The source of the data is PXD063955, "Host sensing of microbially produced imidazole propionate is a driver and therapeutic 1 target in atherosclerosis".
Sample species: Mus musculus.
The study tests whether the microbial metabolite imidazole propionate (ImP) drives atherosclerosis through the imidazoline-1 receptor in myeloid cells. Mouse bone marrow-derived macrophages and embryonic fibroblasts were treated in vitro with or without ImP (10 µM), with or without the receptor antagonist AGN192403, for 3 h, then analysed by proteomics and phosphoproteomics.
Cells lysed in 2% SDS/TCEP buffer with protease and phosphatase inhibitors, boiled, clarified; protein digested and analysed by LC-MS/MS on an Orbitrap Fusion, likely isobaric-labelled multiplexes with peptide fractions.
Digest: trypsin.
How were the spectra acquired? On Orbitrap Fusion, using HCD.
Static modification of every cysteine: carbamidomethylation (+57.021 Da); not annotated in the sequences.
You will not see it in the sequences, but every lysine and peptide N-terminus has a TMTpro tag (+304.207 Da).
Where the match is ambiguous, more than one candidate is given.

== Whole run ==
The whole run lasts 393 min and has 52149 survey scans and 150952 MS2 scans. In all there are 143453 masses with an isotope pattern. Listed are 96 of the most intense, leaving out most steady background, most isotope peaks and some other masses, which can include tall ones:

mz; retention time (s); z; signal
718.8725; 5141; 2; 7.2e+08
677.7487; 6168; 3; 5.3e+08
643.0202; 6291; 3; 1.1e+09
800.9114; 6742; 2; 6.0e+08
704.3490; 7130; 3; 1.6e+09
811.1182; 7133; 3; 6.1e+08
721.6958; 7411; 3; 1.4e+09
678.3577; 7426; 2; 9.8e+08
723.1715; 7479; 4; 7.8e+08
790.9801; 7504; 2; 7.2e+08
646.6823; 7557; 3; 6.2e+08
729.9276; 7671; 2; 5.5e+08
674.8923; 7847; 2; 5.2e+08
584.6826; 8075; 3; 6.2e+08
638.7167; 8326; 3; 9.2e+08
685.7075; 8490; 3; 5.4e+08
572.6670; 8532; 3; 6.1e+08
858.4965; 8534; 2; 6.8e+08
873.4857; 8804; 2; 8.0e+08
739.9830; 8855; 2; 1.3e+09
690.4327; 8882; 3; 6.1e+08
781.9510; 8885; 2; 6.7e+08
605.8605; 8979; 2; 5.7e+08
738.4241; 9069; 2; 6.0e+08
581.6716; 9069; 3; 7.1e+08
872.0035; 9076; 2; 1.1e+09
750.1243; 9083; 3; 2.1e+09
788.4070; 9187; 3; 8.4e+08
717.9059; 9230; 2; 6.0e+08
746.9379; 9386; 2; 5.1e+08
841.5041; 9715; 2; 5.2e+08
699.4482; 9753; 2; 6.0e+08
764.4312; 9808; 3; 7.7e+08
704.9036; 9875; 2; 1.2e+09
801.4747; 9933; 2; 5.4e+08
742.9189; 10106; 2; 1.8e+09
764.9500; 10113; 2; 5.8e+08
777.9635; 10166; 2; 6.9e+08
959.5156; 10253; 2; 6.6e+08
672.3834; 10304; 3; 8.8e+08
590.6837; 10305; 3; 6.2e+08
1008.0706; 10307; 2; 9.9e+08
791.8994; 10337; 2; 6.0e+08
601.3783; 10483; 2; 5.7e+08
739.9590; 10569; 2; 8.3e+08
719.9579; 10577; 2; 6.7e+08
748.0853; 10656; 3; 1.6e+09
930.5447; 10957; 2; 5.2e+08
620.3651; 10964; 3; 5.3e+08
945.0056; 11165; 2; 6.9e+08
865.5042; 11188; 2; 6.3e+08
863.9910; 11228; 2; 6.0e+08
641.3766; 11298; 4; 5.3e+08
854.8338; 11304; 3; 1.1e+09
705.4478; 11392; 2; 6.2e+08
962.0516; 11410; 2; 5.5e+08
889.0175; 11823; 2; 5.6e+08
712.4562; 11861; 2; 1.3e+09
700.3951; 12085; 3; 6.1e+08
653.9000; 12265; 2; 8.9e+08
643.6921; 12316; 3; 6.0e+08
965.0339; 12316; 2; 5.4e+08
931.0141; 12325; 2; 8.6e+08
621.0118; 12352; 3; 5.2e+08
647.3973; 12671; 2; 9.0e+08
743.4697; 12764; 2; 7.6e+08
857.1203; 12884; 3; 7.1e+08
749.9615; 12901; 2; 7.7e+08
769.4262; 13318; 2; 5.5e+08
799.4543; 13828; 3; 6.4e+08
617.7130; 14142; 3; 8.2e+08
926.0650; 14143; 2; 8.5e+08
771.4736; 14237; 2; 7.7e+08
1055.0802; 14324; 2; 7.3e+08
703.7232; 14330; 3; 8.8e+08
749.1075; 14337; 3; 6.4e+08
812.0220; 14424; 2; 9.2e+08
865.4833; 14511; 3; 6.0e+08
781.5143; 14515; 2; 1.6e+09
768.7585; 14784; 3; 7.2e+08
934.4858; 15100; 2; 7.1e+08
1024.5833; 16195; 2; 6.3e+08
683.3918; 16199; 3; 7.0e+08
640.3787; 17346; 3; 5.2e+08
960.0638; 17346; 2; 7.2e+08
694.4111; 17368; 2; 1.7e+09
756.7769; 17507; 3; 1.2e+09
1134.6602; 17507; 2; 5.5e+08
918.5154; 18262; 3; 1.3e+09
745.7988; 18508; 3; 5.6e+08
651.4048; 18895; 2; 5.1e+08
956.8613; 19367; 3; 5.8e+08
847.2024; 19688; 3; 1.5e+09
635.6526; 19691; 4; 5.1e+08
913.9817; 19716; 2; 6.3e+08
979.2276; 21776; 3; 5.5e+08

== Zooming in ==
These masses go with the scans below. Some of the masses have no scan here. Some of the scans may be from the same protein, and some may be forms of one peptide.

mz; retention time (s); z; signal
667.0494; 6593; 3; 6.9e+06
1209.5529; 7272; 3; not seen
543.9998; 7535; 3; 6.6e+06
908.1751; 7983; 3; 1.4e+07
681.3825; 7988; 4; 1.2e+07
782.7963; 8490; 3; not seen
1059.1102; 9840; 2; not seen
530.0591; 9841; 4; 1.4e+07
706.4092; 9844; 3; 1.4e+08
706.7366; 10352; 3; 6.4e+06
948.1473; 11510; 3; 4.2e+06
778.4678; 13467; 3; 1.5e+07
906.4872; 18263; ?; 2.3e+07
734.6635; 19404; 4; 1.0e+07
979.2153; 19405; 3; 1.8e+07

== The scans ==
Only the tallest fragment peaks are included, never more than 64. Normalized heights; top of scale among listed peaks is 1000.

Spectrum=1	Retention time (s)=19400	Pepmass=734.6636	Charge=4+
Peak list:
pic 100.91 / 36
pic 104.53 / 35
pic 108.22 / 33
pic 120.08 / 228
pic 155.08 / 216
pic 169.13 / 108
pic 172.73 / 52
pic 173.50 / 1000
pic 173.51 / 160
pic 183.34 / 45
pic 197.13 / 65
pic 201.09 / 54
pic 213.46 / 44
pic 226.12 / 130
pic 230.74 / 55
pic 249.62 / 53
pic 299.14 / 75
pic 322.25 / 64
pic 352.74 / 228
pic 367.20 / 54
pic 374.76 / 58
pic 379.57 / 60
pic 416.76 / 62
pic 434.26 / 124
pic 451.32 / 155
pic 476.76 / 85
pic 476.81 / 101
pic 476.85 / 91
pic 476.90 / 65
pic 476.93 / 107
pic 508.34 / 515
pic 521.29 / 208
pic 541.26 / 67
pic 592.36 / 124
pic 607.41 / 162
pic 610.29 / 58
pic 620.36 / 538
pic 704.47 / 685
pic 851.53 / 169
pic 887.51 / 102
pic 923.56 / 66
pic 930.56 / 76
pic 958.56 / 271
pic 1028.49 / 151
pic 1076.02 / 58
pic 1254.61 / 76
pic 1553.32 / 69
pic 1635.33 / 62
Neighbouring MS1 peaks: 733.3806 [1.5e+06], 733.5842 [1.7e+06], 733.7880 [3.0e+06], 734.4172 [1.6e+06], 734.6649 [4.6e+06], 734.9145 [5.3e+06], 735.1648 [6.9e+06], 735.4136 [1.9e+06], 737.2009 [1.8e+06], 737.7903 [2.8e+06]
Marked peaks:
y1	451.32
y2	508.34
y3	607.41
y4	704.47
y4 2+	352.74
y5	851.53
b1	434.26
b2	521.29
b3	620.36
b6	887.51
b7	958.56
a3	592.36
a7	930.56
int. PG	155.08
int. PV-CO	169.13
int. PV	197.13
int. AE	201.09
int. PGA	226.12
int. PGSG	299.14
int. PGSGLE	541.26
imm(F)	120.08
Peptide: ESVLPGAPGSGLESSLAEVFPVGK
How sure: good, 90%

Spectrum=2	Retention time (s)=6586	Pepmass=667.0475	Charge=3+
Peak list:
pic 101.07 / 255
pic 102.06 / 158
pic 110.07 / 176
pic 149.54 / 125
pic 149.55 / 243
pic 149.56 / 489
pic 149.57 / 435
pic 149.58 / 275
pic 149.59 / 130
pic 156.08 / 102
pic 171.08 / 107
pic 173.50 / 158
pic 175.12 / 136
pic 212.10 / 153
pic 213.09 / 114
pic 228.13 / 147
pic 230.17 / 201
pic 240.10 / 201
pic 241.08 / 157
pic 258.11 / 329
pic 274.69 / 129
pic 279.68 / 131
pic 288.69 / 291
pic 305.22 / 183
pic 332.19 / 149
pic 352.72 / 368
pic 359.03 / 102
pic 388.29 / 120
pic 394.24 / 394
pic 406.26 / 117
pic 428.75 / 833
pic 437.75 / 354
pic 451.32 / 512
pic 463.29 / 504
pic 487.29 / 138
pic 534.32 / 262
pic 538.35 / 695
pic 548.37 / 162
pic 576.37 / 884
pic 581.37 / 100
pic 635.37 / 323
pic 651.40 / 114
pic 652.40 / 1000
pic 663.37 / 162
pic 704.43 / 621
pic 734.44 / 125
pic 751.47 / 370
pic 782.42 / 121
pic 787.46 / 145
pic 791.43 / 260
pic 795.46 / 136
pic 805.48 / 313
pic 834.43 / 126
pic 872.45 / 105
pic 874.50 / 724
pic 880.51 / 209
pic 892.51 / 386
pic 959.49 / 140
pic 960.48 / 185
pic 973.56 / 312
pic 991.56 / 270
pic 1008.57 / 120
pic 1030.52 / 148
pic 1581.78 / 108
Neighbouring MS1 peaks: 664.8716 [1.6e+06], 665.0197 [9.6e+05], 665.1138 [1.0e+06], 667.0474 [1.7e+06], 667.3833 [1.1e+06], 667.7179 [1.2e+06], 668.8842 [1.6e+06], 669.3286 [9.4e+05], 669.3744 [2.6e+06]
Marked peaks:
y1	451.32
y2	538.35
y3	652.40
y4	751.47
y5	880.51
y6	1008.57
b2	463.29
b3	576.37
b4	704.43
b5	805.48
b6	892.51
y3-NH3	635.37
y4-NH3	734.44
b5-H2O	787.46
b6-H2O	874.50
b7-H2O	973.56
a3	548.37
int. VQ	228.13
int. QE-H2O	240.10
int. QE	258.11
imm(Q)	101.07
imm(E)	102.06
intact tag	305.22
Peptide: GTIQTSVQEVNSK
How sure: firm, 99%

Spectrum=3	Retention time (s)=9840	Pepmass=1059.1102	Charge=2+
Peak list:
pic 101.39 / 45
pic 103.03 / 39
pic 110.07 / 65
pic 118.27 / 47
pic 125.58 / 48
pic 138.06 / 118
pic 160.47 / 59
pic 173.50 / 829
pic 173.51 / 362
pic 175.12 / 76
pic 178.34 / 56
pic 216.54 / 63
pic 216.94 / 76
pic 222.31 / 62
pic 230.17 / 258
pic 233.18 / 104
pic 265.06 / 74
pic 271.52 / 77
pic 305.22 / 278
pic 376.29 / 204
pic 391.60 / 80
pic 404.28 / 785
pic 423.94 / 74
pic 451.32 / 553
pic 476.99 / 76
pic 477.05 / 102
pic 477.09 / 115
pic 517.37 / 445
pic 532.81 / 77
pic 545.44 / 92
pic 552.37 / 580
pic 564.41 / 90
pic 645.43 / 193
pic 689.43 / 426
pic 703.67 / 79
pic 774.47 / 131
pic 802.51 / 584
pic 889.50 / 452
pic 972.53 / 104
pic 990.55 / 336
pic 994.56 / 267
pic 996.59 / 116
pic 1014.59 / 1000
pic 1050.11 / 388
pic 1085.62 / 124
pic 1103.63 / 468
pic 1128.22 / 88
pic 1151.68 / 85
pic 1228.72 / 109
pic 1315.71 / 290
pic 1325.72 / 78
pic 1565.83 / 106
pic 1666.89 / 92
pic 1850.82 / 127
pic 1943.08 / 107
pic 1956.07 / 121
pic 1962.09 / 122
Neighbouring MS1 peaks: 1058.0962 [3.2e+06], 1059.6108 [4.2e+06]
Marked peaks:
y1	451.32
y2	552.37
y3	689.43
y4	802.51
y6	1014.59
y8	1228.72
b1	404.28
b2	517.37
b3	645.43
b4	774.47
b5	889.50
b6	990.55
b7	1103.63
b9	1315.71
y6-H2O	996.59
b6-H2O	972.53
b7-H2O	1085.62
a1	376.29
precursor-H2O 2+	1050.11
imm(H)	110.07
intact tag	305.22
Peptide: VLQEDTLPDLHTK
How sure: firm, 99%

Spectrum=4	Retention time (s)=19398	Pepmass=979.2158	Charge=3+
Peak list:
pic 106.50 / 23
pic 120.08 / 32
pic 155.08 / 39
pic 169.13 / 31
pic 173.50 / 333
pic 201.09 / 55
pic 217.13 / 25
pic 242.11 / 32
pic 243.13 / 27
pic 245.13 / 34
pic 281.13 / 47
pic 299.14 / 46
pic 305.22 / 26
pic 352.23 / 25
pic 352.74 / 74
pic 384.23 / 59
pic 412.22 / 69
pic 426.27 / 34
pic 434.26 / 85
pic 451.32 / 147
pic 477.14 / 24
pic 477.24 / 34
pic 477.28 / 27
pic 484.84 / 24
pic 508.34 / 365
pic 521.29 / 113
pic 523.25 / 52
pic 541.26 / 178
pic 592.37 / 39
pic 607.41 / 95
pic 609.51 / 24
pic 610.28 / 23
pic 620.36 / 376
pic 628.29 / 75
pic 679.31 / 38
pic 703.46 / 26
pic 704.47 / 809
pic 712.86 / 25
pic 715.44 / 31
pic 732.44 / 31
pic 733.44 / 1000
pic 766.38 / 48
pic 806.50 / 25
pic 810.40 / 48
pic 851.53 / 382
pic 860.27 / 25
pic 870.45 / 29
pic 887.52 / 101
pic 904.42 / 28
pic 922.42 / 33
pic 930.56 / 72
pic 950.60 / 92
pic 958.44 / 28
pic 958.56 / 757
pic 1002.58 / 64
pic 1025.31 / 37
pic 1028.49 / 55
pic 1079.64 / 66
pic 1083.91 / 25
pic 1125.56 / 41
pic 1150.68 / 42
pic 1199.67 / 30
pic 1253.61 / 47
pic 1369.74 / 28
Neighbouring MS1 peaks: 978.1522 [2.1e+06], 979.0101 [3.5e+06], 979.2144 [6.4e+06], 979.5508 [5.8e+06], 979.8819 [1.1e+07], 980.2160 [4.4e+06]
Same neutral mass as scan 1, in a different charge state and at about the same time. The peaks in common include scan 1's b6, b7, y1, y2, y3, y4, y4 2+ and y5.
Marked peaks:
y1	451.32
y2	508.34
y3	607.41
y4	704.47
y4 2+	352.74
y5	851.53
y5 2+	426.27
y6	950.60
y7	1079.64
y8	1150.68
b1	434.26
b2	521.29
b3	620.36
b4	733.44
b6	887.52
b7	958.56
b10	1199.67
b4-H2O	715.44
a3	592.37
a7	930.56
int. PG	155.08
int. AE	201.09
int. FP-CO	217.13
int. PGS	242.11
int. LE	243.13
int. FP	245.13
int. PGSG	299.14
int. PGSGL	412.22
int. PGSGLE	541.26
imm(F)	120.08
intact tag	305.22
Peptide: ESVLPGAPGSGLESSLAEVFPVGK
How sure: firm, 99%

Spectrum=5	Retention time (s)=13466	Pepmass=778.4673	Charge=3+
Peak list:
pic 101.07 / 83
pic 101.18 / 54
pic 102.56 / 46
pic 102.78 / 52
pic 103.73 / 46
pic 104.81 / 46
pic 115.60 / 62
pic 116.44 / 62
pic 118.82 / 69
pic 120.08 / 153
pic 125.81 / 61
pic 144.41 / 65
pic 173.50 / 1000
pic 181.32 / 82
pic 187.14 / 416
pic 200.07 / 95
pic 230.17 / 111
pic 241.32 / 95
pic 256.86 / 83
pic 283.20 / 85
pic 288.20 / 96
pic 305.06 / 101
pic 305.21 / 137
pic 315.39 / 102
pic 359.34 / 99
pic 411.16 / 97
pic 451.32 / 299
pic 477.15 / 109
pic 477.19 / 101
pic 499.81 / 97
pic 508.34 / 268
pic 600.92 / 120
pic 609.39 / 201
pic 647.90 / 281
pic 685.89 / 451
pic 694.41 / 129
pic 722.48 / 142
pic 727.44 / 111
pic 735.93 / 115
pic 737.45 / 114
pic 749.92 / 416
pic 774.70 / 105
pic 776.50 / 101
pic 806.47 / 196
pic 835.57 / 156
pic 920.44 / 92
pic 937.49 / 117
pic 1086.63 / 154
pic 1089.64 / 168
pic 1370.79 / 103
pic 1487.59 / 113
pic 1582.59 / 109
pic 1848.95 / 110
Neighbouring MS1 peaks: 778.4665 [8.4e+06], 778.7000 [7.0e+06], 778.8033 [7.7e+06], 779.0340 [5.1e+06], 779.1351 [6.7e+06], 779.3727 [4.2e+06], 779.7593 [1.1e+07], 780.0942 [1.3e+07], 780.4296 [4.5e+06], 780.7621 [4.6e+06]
Marked peaks:
y1	451.32
y2	508.34
y3	609.39
y4	722.48
y5	835.57
b6 2+	499.81
b10	1370.79
b10 2+	685.89
b11 2+	749.92
b12 2+	806.47
imm(Q)	101.07
imm(F)	120.08
intact tag	305.21
Peptide: RPVFPPLSGDQLLTGK
How sure: good, 90%

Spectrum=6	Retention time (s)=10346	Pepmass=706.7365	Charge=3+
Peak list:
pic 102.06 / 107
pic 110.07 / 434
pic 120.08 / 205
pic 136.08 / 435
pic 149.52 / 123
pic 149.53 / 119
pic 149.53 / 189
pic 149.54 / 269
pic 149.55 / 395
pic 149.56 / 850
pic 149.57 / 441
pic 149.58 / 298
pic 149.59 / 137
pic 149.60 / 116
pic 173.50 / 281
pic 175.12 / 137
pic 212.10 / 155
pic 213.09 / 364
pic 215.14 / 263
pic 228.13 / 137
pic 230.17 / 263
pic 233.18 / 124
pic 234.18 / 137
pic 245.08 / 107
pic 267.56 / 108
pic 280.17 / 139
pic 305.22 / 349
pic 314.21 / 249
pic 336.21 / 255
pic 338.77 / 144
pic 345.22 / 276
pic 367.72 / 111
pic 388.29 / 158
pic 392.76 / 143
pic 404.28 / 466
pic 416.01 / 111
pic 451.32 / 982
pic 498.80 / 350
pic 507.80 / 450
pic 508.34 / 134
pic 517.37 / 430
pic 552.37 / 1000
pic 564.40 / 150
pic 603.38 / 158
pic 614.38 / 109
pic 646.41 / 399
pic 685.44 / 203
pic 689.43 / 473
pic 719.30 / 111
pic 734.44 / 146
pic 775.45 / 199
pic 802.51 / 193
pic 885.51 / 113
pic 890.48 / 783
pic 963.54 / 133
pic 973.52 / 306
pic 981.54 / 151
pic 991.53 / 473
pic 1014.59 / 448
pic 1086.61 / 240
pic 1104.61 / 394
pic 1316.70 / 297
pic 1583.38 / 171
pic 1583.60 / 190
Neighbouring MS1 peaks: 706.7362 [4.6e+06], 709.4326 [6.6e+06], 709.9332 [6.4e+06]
Against scan 3, the neutral mass is about 0.98 Da heavier. Recurring here: scan 3's b1, b2, y1, y2, y3, y4 and y6. Shifted by that mass: that scan's b3 to 646.41, b4 to 775.45, b5 to 890.48, b6 to 991.53, b7 to 1104.61.
Marked peaks:
y1	451.32
y2	552.37
y3	689.43
y3 2+	345.22
y4	802.51
y6	1014.59
y6 2+	507.80
b1	404.28
b2	517.37
b3	646.41
b4	775.45
b5	890.48
b6	991.53
b7	1104.61
b9	1316.70
y3-H2O 2+	336.21
y4-H2O 2+	392.76
y6-H2O 2+	498.80
b6-H2O	973.52
b7-H2O	1086.61
int. PD	213.09
int. TL	215.14
int. ED	245.08
imm(E)	102.06
imm(H)	110.07
intact tag	305.22
Peptide: VLQ(+0.98)EDTLPDLHTK
How sure: firm, 99%

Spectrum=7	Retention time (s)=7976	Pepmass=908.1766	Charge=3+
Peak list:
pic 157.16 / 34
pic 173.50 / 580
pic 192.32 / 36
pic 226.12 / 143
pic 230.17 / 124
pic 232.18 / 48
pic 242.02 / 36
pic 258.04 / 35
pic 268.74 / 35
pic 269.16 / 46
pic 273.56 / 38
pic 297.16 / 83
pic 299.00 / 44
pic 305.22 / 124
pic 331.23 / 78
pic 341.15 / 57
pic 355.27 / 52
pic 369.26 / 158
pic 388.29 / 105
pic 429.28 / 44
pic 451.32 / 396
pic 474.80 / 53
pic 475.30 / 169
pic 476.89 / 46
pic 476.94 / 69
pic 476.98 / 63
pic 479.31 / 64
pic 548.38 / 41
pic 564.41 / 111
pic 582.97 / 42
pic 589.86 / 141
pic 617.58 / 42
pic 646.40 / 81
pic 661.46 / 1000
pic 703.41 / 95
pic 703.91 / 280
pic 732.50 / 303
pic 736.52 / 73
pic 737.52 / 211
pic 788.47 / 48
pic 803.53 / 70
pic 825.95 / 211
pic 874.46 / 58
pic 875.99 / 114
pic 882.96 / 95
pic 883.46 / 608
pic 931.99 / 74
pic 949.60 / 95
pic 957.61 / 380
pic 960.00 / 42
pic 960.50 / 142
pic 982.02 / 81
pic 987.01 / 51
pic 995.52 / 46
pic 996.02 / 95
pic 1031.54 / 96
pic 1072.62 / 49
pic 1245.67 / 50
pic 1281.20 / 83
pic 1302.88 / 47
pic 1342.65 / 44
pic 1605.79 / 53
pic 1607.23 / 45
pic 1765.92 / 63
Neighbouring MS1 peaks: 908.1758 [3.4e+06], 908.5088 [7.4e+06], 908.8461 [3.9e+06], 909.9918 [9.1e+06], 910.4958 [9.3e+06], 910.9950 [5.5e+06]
Marked peaks:
y1	451.32
y2	564.41
y3	661.46
y3 2+	331.23
y4	732.50
y5	803.53
y7	957.61
y7 2+	479.31
b1	737.52
b1 2+	369.26
b3	949.60
b3 2+	475.30
b5 2+	589.86
b6 2+	646.40
b7 2+	703.91
b9 2+	825.95
b10	1765.92
b10 2+	883.46
b11 2+	931.99
b12 2+	960.50
b13 2+	996.02
b14 2+	1031.54
b10-H2O 2+	874.46
b13-H2O 2+	987.01
int. PGA	226.12
int. PGAA	297.16
int. PDQ	341.15
intact tag	305.22
Peptide: KPDQTLDEDDPGAAPLK
How sure: firm, 99%

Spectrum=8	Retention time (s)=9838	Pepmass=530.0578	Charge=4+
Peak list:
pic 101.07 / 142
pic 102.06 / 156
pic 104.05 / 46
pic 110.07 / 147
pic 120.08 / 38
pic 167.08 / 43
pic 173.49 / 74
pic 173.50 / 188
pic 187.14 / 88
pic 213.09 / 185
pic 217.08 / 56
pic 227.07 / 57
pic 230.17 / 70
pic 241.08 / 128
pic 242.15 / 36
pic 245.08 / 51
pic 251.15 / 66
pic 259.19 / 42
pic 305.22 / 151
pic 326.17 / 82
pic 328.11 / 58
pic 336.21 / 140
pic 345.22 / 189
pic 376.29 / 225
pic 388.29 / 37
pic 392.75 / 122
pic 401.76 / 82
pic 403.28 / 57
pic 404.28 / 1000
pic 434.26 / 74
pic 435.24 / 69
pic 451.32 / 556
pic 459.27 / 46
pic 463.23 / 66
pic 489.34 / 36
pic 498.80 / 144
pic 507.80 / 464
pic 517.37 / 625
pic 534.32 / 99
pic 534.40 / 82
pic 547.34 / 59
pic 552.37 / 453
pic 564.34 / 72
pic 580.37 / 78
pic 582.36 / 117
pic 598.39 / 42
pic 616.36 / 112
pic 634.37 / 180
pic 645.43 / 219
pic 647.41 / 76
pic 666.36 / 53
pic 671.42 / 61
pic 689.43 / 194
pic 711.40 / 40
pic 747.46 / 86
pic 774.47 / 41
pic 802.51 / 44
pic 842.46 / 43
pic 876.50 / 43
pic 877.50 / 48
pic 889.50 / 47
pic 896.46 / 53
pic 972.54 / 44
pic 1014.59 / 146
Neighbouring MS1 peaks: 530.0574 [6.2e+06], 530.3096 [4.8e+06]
Same neutral mass as scan 3, at another charge and at about the same time. Shared peaks include scan 3's b3, b4, b5, y1, y2, y3, y4 and y6.
Marked peaks:
y1	451.32
y2	552.37
y3	689.43
y3 2+	345.22
y4	802.51
y4 2+	401.76
y5 2+	459.27
y6	1014.59
y6 2+	507.80
y7 2+	564.34
b1	404.28
b2	517.37
b3	645.43
b4	774.47
b5	889.50
y3-H2O	671.42
y3-H2O 2+	336.21
y4-H2O 2+	392.75
y6-H2O 2+	498.80
b6-H2O	972.54
a1	376.29
int. PD	213.09
int. DT	217.08
int. ED-H2O	227.07
int. LQ	242.15
int. ED	245.08
int. LH	251.15
int. LPD	326.17
int. PDLH	463.23
imm(Q)	101.07
imm(E)	102.06
imm(H)	110.07
intact tag	305.22
Peptide: VLQEDTLPDLHTK
How sure: firm, 99%

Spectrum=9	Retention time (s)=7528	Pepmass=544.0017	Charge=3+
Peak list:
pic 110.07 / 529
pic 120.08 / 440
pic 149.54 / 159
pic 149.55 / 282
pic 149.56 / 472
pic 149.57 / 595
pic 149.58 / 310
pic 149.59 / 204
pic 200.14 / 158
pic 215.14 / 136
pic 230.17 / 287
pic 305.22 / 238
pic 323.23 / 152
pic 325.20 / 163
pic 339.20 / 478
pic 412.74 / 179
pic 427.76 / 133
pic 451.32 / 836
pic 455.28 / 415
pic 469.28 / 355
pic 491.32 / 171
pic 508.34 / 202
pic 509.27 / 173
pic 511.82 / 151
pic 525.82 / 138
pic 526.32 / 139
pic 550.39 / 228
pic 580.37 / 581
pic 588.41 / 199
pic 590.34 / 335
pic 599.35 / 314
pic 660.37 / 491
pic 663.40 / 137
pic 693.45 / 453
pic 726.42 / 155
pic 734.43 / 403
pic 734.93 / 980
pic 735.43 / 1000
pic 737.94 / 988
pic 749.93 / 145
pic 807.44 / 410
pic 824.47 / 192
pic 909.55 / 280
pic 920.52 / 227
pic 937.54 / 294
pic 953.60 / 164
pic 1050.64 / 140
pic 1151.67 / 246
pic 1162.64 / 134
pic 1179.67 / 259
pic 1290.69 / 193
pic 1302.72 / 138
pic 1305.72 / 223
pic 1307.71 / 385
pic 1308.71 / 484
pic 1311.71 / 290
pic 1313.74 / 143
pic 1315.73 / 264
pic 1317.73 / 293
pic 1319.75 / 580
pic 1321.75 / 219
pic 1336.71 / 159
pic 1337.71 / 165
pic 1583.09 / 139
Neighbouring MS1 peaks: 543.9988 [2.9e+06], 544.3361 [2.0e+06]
Marked peaks: none
Peptide: unknown

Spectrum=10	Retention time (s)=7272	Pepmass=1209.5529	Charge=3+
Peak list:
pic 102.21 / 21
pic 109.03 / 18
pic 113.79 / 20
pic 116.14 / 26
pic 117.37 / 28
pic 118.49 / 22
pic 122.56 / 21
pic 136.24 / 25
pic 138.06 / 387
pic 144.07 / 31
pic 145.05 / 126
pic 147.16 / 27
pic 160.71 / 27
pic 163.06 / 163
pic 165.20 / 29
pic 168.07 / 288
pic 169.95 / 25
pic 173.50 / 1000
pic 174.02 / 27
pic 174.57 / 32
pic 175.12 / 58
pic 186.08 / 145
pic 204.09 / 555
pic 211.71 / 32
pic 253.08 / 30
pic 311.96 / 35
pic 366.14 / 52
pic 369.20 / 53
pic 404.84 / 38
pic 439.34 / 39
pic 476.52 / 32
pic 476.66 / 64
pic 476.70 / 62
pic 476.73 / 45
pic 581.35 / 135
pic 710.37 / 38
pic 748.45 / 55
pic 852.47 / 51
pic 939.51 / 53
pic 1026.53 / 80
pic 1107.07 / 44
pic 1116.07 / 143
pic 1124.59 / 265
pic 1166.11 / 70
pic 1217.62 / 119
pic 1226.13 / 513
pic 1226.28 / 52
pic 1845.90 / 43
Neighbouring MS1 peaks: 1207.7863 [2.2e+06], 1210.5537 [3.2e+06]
Marked peaks:
y1	175.12
y3	369.20
y5	581.35
y8	852.47
y9	939.51
y10	1026.53
b4	748.45
HexNAc fragment oxonium	138.06
HexNAc fragment oxonium	144.07
HexNAc-2H2O oxonium	168.07
HexNAc-H2O oxonium	186.08
HexNAc oxonium	204.09
HexHexNAc oxonium	366.14
Y0 2+	1124.59
Y1 2+	1226.13
Peptide: TQLTCSLN(+1378.48)SSGVDIVGHR
How sure: good, 90%

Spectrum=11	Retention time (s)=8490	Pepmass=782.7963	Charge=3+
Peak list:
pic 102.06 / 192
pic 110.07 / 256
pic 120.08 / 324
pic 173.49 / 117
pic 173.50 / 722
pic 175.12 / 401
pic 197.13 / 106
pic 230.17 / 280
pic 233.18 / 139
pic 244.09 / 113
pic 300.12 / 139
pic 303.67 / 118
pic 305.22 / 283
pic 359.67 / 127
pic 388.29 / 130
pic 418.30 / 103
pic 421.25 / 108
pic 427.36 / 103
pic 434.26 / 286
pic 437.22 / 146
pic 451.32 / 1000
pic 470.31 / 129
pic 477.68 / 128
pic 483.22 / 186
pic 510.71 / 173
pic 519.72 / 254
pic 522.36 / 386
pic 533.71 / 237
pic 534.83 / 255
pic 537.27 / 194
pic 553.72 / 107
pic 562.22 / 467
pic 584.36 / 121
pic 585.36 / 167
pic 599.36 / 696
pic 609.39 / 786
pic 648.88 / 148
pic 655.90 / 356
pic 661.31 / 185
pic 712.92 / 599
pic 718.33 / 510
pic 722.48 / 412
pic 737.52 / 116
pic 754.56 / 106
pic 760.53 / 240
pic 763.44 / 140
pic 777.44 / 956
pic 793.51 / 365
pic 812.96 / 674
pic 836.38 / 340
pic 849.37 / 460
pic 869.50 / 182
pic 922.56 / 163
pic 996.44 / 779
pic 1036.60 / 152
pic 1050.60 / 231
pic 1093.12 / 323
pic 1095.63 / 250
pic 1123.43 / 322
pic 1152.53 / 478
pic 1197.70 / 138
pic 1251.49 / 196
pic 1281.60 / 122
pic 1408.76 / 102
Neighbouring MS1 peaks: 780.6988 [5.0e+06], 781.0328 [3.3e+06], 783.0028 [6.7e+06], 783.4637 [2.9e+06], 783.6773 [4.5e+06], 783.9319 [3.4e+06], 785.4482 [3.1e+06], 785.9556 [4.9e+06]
Marked peaks:
y1	451.32
y2	522.36
y3	609.39
y4	722.48
y5	793.51
y6	922.56
y7	1036.60
b1	737.52
b3 2+	470.31
b4 2+	534.83
b5	1197.70
b5 2+	599.36
b6 2+	655.90
b7 2+	712.92
b8 2+	777.44
b9 2+	812.96
b10 2+	869.50
imm(E)	102.06
intact tag	305.22
Peptide: KTTEELNEALSAK
How sure: firm, 99%

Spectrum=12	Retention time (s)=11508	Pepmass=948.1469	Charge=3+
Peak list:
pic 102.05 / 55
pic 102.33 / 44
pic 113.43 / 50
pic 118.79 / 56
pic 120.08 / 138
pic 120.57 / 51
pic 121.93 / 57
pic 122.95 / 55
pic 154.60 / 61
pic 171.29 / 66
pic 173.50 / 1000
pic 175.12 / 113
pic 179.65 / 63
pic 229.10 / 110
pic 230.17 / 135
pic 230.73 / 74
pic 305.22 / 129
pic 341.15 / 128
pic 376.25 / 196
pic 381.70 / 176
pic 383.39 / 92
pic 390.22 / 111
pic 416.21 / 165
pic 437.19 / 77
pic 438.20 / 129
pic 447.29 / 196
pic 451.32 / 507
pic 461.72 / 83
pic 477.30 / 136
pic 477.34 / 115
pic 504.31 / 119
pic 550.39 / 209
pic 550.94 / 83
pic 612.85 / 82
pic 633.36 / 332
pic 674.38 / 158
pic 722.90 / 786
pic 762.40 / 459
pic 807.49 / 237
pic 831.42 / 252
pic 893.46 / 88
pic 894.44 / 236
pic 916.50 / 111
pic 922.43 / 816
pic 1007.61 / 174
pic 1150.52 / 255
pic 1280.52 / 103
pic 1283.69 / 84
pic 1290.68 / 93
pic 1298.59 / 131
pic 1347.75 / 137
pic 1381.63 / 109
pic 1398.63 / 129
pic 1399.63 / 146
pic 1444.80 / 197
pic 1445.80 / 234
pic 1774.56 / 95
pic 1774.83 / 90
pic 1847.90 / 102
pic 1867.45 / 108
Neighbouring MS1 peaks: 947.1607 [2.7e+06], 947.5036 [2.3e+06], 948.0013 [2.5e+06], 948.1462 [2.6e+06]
Marked peaks:
y1	451.32
y2	550.39
y4	807.49
y6	1007.61
y10	1347.75
y10 2+	674.38
y11	1444.80
y11 2+	722.90
b1	376.25
b2	447.29
b3	504.31
b4	633.36
b5	762.40
b6	922.43
b8	1150.52
a6	894.44
int. PM	229.10
int. PGGE	341.15
int. PPGGE	438.20
imm(E)	102.05
imm(F)	120.08
intact tag	305.22
y11 iso1	1445.80
Peptide: AAGEECPMFTPPGGETVEQVK
How sure: firm, 99%

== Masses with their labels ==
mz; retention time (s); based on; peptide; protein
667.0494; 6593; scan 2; GTIQTSVQEVNSK; Bsg
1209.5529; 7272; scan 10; TQLTCSLN(+1378.48)SSGVDIVGHR; Bsg
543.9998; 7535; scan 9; unknown; -
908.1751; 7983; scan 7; KPDQTLDEDDPGAAPLK; Bsg
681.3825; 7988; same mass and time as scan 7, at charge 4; KPDQTLDEDDPGAAPLK; Bsg
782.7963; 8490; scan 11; KTTEELNEALSAK; Hook3
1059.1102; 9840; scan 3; VLQEDTLPDLHTK; Bsg
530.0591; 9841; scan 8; VLQEDTLPDLHTK; Bsg
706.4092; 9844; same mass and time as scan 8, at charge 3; VLQEDTLPDLHTK; Bsg
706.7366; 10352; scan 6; VLQ(+0.98)EDTLPDLHTK; Bsg
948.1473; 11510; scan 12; AAGEECPMFTPPGGETVEQVK; Tigar
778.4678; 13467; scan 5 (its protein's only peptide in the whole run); RPVFPPLSGDQLLTGK; Pno1 (rests on one peptide)
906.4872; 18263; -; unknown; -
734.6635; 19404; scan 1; ESVLPGAPGSGLESSLAEVFPVGK; Tigar
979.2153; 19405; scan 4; ESVLPGAPGSGLESSLAEVFPVGK; Tigar

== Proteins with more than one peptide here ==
- Scans 1, 4 and 12: 2 peptides of Fructose-2,6-bisphosphatase TIGAR (Tigar, Q8BZA9). These scans cover residues 109-129 and 151-174 of its 269 residues.
- Scans 2, 3, 6, 7, 8 and 10: 4 peptides of Basigin (Bsg, P18572). These scans cover residues 140-170, 177-189 and 354-370 of its 389 residues.